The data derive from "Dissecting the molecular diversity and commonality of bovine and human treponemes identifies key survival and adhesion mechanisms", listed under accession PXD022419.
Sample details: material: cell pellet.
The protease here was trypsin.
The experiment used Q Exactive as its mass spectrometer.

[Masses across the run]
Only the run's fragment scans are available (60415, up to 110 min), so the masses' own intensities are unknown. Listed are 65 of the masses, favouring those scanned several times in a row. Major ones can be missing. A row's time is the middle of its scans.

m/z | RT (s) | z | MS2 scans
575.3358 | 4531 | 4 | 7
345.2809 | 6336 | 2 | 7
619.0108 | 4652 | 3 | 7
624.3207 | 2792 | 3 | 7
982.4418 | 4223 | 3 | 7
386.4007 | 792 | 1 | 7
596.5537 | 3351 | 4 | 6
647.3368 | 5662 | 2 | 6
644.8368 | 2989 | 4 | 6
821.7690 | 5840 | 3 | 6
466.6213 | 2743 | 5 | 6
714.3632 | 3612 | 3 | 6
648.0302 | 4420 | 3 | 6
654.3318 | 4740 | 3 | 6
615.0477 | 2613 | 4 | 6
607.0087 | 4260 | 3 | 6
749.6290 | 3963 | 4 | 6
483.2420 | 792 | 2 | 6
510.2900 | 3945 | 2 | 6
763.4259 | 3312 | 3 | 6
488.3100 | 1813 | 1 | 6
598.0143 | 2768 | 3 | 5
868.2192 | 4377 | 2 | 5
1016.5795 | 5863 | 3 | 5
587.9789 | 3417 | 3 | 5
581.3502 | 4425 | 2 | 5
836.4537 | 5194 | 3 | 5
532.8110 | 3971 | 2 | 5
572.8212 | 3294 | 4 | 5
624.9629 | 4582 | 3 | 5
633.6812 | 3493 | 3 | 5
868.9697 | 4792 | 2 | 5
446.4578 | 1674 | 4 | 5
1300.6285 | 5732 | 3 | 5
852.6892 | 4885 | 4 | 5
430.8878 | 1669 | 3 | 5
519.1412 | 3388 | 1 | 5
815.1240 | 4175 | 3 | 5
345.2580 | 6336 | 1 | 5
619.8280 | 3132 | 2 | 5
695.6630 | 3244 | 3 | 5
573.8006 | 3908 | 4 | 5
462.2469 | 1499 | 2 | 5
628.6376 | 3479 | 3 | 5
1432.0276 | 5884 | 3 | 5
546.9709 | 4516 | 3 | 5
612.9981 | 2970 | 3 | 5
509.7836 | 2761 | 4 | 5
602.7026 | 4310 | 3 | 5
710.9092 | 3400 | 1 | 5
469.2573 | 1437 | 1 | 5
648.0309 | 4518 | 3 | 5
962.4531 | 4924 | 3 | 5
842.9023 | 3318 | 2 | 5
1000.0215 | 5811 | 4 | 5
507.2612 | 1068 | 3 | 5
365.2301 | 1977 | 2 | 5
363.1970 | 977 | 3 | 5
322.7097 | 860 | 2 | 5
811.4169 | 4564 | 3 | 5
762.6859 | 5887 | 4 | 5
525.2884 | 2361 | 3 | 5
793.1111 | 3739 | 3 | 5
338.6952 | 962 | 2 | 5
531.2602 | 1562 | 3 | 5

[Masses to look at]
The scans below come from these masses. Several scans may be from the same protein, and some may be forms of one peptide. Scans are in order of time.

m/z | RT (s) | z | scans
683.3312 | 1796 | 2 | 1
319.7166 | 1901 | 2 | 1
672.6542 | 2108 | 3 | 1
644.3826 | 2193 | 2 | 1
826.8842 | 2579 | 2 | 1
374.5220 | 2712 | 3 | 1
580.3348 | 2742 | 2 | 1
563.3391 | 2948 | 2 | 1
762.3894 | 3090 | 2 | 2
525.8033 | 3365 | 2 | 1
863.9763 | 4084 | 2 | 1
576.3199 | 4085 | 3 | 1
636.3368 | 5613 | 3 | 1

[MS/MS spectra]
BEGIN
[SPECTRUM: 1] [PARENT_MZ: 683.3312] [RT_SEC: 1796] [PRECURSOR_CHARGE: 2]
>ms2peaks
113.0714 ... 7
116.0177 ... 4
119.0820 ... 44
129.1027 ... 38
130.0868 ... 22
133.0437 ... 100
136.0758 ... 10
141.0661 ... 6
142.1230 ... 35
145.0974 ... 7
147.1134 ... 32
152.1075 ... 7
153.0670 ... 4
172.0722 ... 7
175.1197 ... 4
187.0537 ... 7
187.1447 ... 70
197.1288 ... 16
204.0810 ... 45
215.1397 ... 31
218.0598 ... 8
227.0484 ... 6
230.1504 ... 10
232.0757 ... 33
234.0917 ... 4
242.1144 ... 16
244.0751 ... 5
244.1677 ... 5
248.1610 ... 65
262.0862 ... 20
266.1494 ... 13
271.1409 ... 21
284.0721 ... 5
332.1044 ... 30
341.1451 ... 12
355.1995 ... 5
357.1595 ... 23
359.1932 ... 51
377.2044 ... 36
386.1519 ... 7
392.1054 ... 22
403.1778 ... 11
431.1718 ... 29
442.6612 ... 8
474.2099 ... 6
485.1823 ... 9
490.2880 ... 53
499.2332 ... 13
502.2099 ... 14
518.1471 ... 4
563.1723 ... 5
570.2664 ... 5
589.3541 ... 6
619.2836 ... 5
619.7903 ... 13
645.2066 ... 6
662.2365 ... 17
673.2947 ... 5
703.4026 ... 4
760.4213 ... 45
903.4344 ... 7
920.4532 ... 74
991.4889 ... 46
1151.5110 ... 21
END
Matches:
1. ITC[Carbamidomethyl]AC[Carbamidomethyl]GNVIETK, 99%
Source protein: Large ribosomal subunit protein bL31 (rpmE, A0A0B7H2N0, Treponema phagedenis)
Marked peaks: immonium C(cam) (133.0437), y8 (920.4532), a2 (187.1447), y2 (248.1610), y4 (490.2880), y3-H2O (359.1932), y9 (991.4889), internal-C[Carbamidomethyl]A-CO (204.0810), y7 (760.4213), y1-H2O (129.1027), y3 (377.2044), internal-C[Carbamidomethyl]A (232.0757), y1 (147.1134), b2 (215.1397), internal-C[Carbamidomethyl]GN (332.1044), internal-C[Carbamidomethyl]GNV (431.1718), b3-H2O (357.1595), internal-C[Carbamidomethyl]AC[Carbamidomethyl] (392.1054), y1-NH3 (130.0868), internal-GNV (271.1409), y10 (1151.5110), internal-TC[Carbamidomethyl] (262.0862), b2-H2O (197.1288), y2-H2O (230.1504), internal-C[Carbamidomethyl]G (218.0598), y8-NH3 (903.4344), internal-GN (172.0722), y5 (589.3541), internal-TC[Carbamidomethyl]-H2O (244.0751), y6 (703.4026), internal-TC[Carbamidomethyl]-CO (234.0917)

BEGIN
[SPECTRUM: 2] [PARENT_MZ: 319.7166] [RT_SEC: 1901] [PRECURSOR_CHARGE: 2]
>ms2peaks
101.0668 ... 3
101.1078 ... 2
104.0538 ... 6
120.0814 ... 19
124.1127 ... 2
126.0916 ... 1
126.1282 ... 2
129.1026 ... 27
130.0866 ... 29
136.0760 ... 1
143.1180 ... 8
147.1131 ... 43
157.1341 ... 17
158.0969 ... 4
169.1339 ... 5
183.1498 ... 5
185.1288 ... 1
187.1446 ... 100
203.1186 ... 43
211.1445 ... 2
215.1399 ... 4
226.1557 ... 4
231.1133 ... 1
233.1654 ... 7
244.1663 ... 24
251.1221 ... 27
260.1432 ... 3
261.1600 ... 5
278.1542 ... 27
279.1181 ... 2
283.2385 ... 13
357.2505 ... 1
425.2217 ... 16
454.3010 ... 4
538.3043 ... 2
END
Matches: unassigned

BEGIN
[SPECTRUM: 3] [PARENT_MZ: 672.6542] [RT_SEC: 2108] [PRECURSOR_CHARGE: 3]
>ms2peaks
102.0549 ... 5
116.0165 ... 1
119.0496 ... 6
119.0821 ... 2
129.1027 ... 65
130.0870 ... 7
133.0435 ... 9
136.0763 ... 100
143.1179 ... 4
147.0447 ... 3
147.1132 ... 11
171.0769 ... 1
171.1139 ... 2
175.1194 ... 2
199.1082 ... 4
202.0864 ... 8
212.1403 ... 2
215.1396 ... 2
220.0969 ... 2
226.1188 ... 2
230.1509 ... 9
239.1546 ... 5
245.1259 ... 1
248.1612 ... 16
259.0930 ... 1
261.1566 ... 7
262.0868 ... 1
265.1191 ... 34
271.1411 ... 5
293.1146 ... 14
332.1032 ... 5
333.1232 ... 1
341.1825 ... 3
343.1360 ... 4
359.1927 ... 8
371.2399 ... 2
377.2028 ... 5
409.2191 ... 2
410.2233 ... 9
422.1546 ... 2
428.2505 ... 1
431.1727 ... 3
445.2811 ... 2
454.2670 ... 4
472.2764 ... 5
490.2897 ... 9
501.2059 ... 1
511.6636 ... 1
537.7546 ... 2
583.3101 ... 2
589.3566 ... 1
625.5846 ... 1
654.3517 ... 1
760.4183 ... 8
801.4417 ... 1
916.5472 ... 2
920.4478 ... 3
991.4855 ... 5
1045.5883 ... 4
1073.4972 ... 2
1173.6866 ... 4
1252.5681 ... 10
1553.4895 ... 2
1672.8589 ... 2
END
Compared with scan 1, the neutral mass is about 650.29 Da heavier. Shared peaks include that scan's y1, y2, y3, y4, y5, y7, y8 and y9.
Matches:
1. YEETKITC[Carbamidomethyl]AC[Carbamidomethyl]GNVIETK, 99%
Source protein: Large ribosomal subunit protein bL31 (rpmE, A0A0B7H2N0, Treponema phagedenis)
Marked peaks: immonium Y (136.0763), y1-H2O (129.1027), a2 (265.1191), y2 (248.1612), b2 (293.1146), y1 (147.1132), y11 (1252.5681), y4 (490.2897), immonium C(cam) (133.0435), y2-H2O (230.1509), y7 (760.4183), y3-H2O (359.1927), y1-NH3 (130.0870), y3 (377.2028), internal-C[Carbamidomethyl]GN (332.1032), internal-GNV (271.1411), immonium E (102.0549), y9 (991.4855), y4-H2O (472.2764), y8 (920.4478), internal-C[Carbamidomethyl]GNV (431.1727), b3 (422.1546), internal-IT (215.1396), y5 (589.3566), internal-TC[Carbamidomethyl]A (333.1232), internal-EE (259.0930), internal-TC[Carbamidomethyl] (262.0868)
Apparently also in the isolation window: GIKEASTIVAINK [z=2] - b2 (171.1139), y2 (261.1566), b4 (428.2505), y4 (445.2811), y9 (916.5472), y10 (1045.5883), y11 (1173.6866)

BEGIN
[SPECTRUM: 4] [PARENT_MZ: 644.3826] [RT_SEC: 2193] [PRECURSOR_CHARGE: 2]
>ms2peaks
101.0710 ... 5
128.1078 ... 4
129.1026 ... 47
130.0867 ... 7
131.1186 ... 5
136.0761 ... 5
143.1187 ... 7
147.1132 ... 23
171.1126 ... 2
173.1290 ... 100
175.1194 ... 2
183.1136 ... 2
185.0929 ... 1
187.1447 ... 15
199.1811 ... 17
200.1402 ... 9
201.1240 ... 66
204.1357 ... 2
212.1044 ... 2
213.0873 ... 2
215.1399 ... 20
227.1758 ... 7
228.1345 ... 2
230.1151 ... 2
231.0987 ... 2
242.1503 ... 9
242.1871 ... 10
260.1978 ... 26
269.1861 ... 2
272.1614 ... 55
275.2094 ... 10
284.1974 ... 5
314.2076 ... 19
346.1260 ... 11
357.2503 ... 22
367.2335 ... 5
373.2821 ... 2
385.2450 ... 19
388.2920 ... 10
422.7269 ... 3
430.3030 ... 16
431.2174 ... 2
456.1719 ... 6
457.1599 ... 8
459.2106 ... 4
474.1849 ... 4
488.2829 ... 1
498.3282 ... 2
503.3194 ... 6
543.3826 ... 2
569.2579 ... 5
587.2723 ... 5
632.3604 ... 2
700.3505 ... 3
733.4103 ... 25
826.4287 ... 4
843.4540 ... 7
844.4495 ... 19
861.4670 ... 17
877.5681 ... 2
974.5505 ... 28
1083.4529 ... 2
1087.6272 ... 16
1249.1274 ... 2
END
Matches:
1. SIILQTEDLKK, 99%
Source protein: ABC transporter ATP-binding protein (FUT82_10525, A0A0B7GYV7, Treponema phagedenis)
Marked peaks: a2 (173.1290), b2 (201.1240), y1-H2O (129.1026), y8 (974.5505), y6 (733.4103), y1 (147.1132), y7-NH3 (844.4495), b3 (314.2076), y7 (861.4670), internal-II-CO (199.1811), y9 (1087.6272), internal-TED (346.1260), y2 (275.2094), y3 (388.2920), internal-LK (242.1871), internal-LQ (242.1503), y7-H2O (843.4540), y1-NH3 (130.0867), internal-II (227.1758), y4 (503.3194), immonium Q (101.0710), internal-TEDL (459.2106), internal-QTED (474.1849), y7-NH3^2 (422.7269), y5 (632.3604), internal-QT (230.1151), b2-H2O (183.1136), internal-TE (231.0987), internal-TE-H2O (213.0873), internal-QT-H2O (212.1044)

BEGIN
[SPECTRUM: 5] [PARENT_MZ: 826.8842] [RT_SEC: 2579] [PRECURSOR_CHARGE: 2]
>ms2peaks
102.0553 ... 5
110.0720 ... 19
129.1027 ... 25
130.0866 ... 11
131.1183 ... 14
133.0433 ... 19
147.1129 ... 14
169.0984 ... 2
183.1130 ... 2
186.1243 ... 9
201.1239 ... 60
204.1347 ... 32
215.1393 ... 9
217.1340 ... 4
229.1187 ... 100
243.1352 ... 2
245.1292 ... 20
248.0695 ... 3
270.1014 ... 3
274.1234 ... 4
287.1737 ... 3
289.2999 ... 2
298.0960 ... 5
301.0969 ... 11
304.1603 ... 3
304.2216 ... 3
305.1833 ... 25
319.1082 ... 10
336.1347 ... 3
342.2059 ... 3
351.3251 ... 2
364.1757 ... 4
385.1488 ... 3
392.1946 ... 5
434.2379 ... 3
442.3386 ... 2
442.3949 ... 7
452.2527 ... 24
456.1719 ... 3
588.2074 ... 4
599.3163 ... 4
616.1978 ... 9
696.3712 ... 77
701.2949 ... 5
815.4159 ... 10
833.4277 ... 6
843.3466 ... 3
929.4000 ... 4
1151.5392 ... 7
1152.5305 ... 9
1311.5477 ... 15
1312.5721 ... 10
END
Matches:
1. VEIC[Carbamidomethyl]SAC[Carbamidomethyl]HPFFTGK, 99%
Source protein: Large ribosomal subunit protein bL31 (rpmE, A0A0B7H2N0, Treponema phagedenis)
Marked peaks: b2 (229.1187), y6 (696.3712), a2 (201.1239), y2 (204.1347), y3 (305.1833), y1-H2O (129.1027), y4 (452.2527), internal-PF (245.1292), immonium H (110.0720), immonium C(cam) (133.0433), y11 (1311.5477), y1 (147.1129), y1-NH3 (130.0866), internal-C[Carbamidomethyl]SA-H2O (301.0969), y7-H2O (815.4159), internal-C[Carbamidomethyl]SA (319.1082), internal-EI-CO (215.1393), y2-H2O (186.1243), y10 (1151.5392), y7 (833.4277), internal-PFF (392.1946), immonium E (102.0553), internal-C[Carbamidomethyl]H (298.0960), y5 (599.3163), internal-IC[Carbamidomethyl] (274.1234), internal-PF-CO (217.1340), internal-C[Carbamidomethyl]H-CO (270.1014), y4-H2O (434.2379), b3 (342.2059), y3-H2O (287.1737), internal-C[Carbamidomethyl]S (248.0695), internal-EI (243.1352)

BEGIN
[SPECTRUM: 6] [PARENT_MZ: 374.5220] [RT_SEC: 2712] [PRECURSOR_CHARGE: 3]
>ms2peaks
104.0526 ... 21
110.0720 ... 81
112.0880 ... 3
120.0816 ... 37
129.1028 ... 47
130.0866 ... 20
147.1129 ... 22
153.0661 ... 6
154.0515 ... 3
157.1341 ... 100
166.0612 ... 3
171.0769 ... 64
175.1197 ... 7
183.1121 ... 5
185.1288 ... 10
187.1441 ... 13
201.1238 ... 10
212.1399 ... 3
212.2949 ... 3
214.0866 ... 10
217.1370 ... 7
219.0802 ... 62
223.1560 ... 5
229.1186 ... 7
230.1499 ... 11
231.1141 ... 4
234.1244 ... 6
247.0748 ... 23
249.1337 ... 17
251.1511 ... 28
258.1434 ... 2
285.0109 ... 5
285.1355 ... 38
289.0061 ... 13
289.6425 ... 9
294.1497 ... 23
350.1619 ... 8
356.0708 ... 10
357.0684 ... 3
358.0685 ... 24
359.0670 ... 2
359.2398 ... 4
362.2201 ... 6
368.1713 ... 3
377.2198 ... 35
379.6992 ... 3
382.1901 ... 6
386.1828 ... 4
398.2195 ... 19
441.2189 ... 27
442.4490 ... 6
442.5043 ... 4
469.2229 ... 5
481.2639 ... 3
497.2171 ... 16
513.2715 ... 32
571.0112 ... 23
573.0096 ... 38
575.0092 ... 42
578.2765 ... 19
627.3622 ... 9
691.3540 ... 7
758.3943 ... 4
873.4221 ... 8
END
Matches:
1. ALDMLHFM[Oxidation]K, 99%
Source protein: ABC transporter ATP-binding protein (FUT82_10525, A0A0B7GYV7, Treponema phagedenis)
Marked peaks: a2 (157.1341), immonium H (110.0720), y1-H2O (129.1028), immonium F (120.0816), y3-CH4SO (377.2198), y3 (441.2189), y2 (294.1497), y1 (147.1129), immonium M (104.0526), y1-NH3 (130.0866), y4 (578.2765), internal-LHF (398.2195), internal-DMLH (497.2171), y2-CH4SO (230.1499), b2 (185.1288), y5-CH4SO (627.3622), y4^2 (289.6425), y5 (691.3540), internal-MLH (382.1901), y7^2 (469.2229)

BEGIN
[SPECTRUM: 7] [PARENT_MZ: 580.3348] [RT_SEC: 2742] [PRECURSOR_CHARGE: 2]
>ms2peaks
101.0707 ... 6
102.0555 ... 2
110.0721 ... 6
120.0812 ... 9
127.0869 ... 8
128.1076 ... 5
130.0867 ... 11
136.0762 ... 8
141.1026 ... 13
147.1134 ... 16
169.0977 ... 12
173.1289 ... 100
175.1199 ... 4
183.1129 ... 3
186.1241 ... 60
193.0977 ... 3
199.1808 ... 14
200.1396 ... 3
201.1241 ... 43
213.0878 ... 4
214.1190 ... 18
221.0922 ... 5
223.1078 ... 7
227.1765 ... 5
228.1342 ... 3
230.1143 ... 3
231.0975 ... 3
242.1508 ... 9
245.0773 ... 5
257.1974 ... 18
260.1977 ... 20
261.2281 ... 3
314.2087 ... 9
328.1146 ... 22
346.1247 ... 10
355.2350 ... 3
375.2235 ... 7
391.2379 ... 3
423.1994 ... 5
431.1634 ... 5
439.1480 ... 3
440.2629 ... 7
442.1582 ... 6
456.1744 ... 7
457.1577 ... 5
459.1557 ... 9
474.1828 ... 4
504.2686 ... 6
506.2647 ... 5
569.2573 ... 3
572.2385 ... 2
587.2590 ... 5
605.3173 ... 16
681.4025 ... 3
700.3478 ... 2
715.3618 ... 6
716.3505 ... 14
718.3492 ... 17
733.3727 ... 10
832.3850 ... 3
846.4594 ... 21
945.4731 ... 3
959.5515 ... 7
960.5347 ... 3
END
Compared with scan 4, this peptide measures about 128.10 Da lighter. Recurring here: that scan's b2, b3 and y1. Shifted by that mass: that scan's y3 to 260.1977 (y2 here), y4 to 375.2235 (y3 here), y5 to 504.2686 (y4 here), y6 to 605.3173 (y5 here), y7 to 733.3727 (y6 here).
Matches:
1. SIILQTEDLK, 99%
Source protein: ABC transporter ATP-binding protein (FUT82_10525, A0A0B7GYV7, Treponema phagedenis)
Marked peaks: a2 (173.1289), b2 (201.1241), internal-TED-H2O (328.1146), y7 (846.4594), y2 (260.1977), y1 (147.1134), y5 (605.3173), y6-NH3 (716.3505), internal-II-CO (199.1808), y1-NH3 (130.0867), internal-TED (346.1247), y6 (733.3727), internal-LQ (242.1508), b3 (314.2087), y3 (375.2235), y8 (959.5515), y4 (504.2686), y6-H2O (715.3618), immonium Q (101.0707), internal-II (227.1765), internal-ED (245.0773), internal-TE-H2O (213.0878), internal-QTED (474.1828), internal-ILQ (355.2350), internal-TE (231.0975), b2-H2O (183.1129), internal-QT (230.1143), immonium E (102.0555)
Apparently also in the isolation window: NVINPDDMIK [z=2] - b2 (214.1190), y3 (391.2379), y4 (506.2647), y6 (718.3492), y7 (832.3850), y8 (945.4731)

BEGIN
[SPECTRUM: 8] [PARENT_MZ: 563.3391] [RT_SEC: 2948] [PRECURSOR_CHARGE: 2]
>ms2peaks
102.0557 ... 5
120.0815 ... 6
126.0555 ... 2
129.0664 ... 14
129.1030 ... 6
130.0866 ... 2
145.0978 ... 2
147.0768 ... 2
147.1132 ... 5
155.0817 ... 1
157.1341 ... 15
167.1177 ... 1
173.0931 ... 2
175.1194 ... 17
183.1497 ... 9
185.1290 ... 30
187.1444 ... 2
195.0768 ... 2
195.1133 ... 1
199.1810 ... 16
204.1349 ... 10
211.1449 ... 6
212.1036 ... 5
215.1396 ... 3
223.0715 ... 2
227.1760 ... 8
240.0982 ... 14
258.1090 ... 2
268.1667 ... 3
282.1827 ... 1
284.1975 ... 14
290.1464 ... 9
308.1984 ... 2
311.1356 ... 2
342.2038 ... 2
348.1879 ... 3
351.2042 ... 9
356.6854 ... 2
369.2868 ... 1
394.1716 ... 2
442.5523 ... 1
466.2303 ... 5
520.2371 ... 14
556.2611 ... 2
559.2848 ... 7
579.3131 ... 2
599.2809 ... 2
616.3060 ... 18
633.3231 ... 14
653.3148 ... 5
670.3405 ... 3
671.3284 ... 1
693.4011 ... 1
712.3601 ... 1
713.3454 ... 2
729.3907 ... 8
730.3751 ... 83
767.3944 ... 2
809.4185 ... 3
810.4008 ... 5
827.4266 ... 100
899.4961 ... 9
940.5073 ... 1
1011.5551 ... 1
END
Matches:
1. ILGLLGPNGSGK, 99%
Source protein: ABC transporter ATP-binding protein (FUT82_10525, A0A0B7GYV7, Treponema phagedenis)
Marked peaks: y7 (616.3060), a2 (199.1810), b3 (284.1975), y2 (204.1349), y10 (899.4961), y8 (729.3907), b2 (227.1760), y6 (559.2848), y1-H2O (129.1030), y1 (147.1132), y4 (348.1879), y1-NH3 (130.0866), y8-NH3^2 (356.6854), y7-NH3 (599.2809), y8-NH3 (712.3601)
Apparently also in the isolation window: IAIPPLTEDR [z=2] - y1 (175.1194), b2 (185.1290), y2 (290.1464), y4 (520.2371), y5 (633.3231), y6 (730.3751), y7 (827.4266), y8 (940.5073), y9 (1011.5551)

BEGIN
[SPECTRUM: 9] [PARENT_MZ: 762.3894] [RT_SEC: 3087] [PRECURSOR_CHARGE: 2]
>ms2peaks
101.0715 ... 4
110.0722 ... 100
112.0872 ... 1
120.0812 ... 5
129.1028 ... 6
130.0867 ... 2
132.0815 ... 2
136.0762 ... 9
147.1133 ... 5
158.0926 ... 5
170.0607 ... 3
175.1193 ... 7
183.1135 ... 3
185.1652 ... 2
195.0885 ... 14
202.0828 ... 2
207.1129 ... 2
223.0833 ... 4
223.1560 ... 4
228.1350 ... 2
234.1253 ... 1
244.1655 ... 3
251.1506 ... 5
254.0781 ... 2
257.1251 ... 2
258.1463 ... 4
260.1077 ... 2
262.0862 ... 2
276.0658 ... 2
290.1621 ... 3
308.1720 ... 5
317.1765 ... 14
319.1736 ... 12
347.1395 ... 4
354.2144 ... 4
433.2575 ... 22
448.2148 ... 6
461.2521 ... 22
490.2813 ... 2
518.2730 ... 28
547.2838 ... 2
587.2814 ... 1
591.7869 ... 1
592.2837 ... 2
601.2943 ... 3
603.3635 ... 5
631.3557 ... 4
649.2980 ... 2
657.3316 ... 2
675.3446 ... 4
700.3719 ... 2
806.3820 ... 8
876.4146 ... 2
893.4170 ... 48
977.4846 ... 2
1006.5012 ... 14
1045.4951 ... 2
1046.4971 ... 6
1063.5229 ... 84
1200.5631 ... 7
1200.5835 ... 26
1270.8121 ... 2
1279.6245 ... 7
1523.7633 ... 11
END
Matches:
1. [Gln->pyro-Glu]-QVLHGISMQVESGR, 99%
Source protein: ABC transporter ATP-binding protein (FUT82_10525, A0A0B7GYV7, Treponema phagedenis)
Marked peaks: immonium H (110.0722), y10 (1063.5229), y8 (893.4170), b5 (518.2730), y11 (1200.5835), b4 (461.2521), a4 (433.2575), y9 (1006.5012), internal-HG (195.0885), y3 (319.1736), precursor (1523.7633), y7 (806.3820), y1 (175.1193), y4 (448.2148), y10-NH3 (1046.4971), a6 (603.3635), internal-LHG (308.1720), y1-NH3 (158.0926), internal-LH (251.1506), internal-GIS (258.1463), internal-LH-CO (223.1560), y6 (675.3446), internal-SMQ (347.1395), b6 (631.3557), immonium Q (101.0715), a2 (183.1135), y11-NH3^2 (592.2837), y5 (547.2838), internal-MQ (260.1077), y12^2 (657.3316), b7-H2O (700.3719), a5 (490.2813), b9 (977.4846), internal-QV (228.1350), immonium R-NH3 (112.0872), y11-H2O^2 (591.7869)

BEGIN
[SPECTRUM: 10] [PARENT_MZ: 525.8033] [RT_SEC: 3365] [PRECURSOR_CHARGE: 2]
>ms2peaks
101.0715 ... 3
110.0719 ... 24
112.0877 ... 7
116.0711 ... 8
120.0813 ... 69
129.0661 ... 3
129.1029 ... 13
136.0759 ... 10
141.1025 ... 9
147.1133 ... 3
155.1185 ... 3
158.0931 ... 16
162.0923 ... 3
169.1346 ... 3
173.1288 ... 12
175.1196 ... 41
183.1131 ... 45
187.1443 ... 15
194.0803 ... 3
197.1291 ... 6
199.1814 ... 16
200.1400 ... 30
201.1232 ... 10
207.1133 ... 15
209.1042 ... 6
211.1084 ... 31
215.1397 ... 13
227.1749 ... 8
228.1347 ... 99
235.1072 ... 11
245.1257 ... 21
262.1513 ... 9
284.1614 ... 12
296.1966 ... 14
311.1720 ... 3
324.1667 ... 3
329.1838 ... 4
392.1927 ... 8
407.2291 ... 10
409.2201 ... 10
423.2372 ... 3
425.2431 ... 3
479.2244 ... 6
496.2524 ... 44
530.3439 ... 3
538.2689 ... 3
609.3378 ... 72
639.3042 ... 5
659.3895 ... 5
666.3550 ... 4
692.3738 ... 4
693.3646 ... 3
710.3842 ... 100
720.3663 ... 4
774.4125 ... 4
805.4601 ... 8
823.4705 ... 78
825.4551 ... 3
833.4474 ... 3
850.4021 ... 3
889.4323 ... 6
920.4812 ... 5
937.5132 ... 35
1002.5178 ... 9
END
Matches:
1. LNLTLSFSR, 99%
Source protein: ABC transporter ATP-binding protein (FUT82_10525, A0A0B7GYV7, Treponema phagedenis)
Marked peaks: y6 (710.3842), b2 (228.1347), y7 (823.4705), y5 (609.3378), immonium F (120.0813), internal-LS-H2O (183.1131), y4 (496.2524), y1 (175.1196), y8 (937.5132), b2-NH3 (211.1084), a2 (200.1400), y2-NH3 (245.1257), y1-NH3 (158.0931), internal-LT-CO (187.1443), internal-SF-CO (207.1133), internal-LT (215.1397), internal-LS-CO (173.1288), internal-SF (235.1072), y3 (409.2201), internal-LS (201.1232), y2 (262.1513), y7-H2O (805.4601), y3-NH3 (392.1927), immonium R-NH3 (112.0877), y4-NH3 (479.2244), internal-LT-H2O (197.1291), y8-NH3 (920.4812), y6-H2O (692.3738), internal-NLT (329.1838), y6-NH3 (693.3646), internal-NLT-H2O (311.1720), b4-NH3 (425.2431)

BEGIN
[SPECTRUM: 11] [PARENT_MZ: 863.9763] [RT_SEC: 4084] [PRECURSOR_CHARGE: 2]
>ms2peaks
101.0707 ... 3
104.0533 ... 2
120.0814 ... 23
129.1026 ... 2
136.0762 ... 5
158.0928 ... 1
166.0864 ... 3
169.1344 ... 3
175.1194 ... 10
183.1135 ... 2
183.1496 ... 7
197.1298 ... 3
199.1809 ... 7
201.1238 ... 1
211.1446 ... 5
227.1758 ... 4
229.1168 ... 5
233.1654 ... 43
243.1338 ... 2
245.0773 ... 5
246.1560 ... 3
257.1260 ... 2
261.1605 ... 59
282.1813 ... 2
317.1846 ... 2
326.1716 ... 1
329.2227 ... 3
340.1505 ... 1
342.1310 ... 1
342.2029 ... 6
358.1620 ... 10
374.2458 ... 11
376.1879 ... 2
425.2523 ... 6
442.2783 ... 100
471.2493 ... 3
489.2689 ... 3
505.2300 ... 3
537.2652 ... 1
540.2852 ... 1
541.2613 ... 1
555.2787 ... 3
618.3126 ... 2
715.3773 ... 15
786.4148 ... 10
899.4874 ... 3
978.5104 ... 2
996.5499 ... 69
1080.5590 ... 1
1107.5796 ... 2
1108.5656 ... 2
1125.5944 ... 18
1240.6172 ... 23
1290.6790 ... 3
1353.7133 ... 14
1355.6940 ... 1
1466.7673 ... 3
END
Matches:
1. LFILDEPLAGTDPVAR, 99%
Source protein: ABC transporter ATP-binding protein (FUT82_10525, A0A0B7GYV7, Treponema phagedenis)
Marked peaks: y4 (442.2783), y10 (996.5499), b2 (261.1605), a2 (233.1654), immonium F (120.0814), y12 (1240.6172), y11 (1125.5944), y7 (715.3773), y13 (1353.7133), b3 (374.2458), y8 (786.4148), y1 (175.1194), internal-LDE (358.1620), internal-IL-CO (199.1809), internal-PL-CO (183.1496), internal-ILD (342.2029), y4-NH3 (425.2523), internal-DE (245.0773), internal-PL (211.1446), internal-LD (229.1168), internal-IL (227.1758), internal-PLAGTD (555.2787), y9 (899.4874), internal-FILD (489.2689), y14 (1466.7673), internal-PV-CO (169.1344), internal-PV (197.1298), y2 (246.1560), internal-ILDE (471.2493), y11-NH3 (1108.5656), internal-PLA (282.1813), y11-H2O (1107.5796), y1-NH3 (158.0928), internal-DEP (342.1310), y5-NH3 (540.2852), internal-LD-CO (201.1238), internal-LDE-H2O (340.1505)

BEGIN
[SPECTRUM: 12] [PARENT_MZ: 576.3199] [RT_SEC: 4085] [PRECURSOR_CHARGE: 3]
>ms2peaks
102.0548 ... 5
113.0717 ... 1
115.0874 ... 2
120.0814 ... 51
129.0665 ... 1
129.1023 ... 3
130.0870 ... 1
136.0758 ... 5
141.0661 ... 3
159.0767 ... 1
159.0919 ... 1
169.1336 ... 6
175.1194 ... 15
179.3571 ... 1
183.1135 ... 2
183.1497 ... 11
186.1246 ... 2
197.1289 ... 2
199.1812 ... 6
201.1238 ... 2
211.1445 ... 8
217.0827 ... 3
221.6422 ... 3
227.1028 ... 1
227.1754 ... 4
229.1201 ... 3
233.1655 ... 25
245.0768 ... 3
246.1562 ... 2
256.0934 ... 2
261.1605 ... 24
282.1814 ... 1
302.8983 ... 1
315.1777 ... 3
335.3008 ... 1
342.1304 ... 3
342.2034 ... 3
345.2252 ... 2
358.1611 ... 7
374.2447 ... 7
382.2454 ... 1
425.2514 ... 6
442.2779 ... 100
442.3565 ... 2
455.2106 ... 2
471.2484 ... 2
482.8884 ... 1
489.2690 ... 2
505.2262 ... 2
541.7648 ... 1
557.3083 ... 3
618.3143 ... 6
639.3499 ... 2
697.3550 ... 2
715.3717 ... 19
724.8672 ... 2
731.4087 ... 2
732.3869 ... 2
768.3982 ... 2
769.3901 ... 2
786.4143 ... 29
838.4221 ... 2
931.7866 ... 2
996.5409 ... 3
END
Same neutral mass as scan 11, at another charge and at about the same time. Recurring here: that scan's b2, b3, y1, y2, y4, y7, y8 and y10.
Matches:
1. LFILDEPLAGTDPVAR, 99%
Source protein: ABC transporter ATP-binding protein (FUT82_10525, A0A0B7GYV7, Treponema phagedenis)
Marked peaks: y4 (442.2779), immonium F (120.0814), y8 (786.4143), a2 (233.1655), b2 (261.1605), y7 (715.3717), y1 (175.1194), internal-PL-CO (183.1497), internal-PL (211.1445), b3 (374.2447), internal-LDE (358.1611), y4-NH3 (425.2514), internal-PV-CO (169.1336), internal-IL-CO (199.1812), immonium E (102.0548), internal-IL (227.1754), internal-DE (245.0768), y4^2 (221.6422), y5 (557.3083), internal-TD (217.0827), internal-LD (229.1201), y10 (996.5409), internal-GT-H2O (141.0661), internal-DEP (342.1304), internal-ILD (342.2034), y3 (345.2252), internal-PV (197.1289), y8-H2O (768.3982), b6 (731.4087), y2 (246.1562), y7-H2O (697.3550), internal-FILD (489.2690), y8-NH3 (769.3901), internal-ILDE (471.2484), internal-LD-CO (201.1238), internal-PLA (282.1814), internal-GT (159.0767), internal-EP (227.1028), internal-AG (129.0665)

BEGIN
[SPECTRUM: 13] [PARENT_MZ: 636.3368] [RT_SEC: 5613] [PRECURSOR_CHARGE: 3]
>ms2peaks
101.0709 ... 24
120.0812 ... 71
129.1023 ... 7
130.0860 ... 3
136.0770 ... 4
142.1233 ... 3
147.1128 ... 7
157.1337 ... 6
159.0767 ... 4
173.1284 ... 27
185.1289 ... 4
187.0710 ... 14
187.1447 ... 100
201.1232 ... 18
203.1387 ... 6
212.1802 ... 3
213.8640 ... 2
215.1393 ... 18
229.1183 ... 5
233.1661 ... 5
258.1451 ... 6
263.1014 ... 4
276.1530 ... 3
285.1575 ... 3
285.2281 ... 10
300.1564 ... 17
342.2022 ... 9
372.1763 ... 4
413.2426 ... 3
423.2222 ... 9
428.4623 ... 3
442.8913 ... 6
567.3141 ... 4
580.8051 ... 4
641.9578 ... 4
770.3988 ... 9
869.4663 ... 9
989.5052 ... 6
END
Matches: unidentified

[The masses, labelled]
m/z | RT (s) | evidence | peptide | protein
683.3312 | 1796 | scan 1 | ITC[Carbamidomethyl]AC[Carbamidomethyl]GNVIETK | rpmE
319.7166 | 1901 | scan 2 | unknown | -
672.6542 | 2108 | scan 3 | YEETKITC[Carbamidomethyl]AC[Carbamidomethyl]GNVIETK | rpmE
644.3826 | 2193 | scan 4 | SIILQTEDLKK | ABC transporter ATP-binding protein (A0A0B7GYV7)
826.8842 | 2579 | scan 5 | VEIC[Carbamidomethyl]SAC[Carbamidomethyl]HPFFTGK | rpmE
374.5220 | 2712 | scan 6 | ALDMLHFM[Oxidation]K | ABC transporter ATP-binding protein (A0A0B7GYV7)
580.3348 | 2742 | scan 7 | SIILQTEDLK | ABC transporter ATP-binding protein (A0A0B7GYV7)
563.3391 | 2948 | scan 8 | ILGLLGPNGSGK | ABC transporter ATP-binding protein (A0A0B7GYV7)
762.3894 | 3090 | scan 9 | [Gln->pyro-Glu]-QVLHGISMQVESGR | ABC transporter ATP-binding protein (A0A0B7GYV7)
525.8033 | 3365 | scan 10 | LNLTLSFSR | ABC transporter ATP-binding protein (A0A0B7GYV7)
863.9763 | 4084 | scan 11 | LFILDEPLAGTDPVAR | ABC transporter ATP-binding protein (A0A0B7GYV7)
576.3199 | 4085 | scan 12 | LFILDEPLAGTDPVAR | ABC transporter ATP-binding protein (A0A0B7GYV7)
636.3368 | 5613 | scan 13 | unknown | -

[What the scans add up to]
- Scans 1, 3 and 5: 3 peptides of Large ribosomal subunit protein bL31 (rpmE, A0A0B7H2N0, Treponema phagedenis). These scans cover residues 9-25 and 33-46 of its 67 residues.
- Scans 4, 6, 7, 8, 9, 10, 11 and 12: 7 peptides of ABC transporter ATP-binding protein (FUT82_10525, A0A0B7GYV7, Treponema phagedenis). These scans cover residues 2-12, 18-43, 110-118, 136-144 and 148-163 of its 232 residues.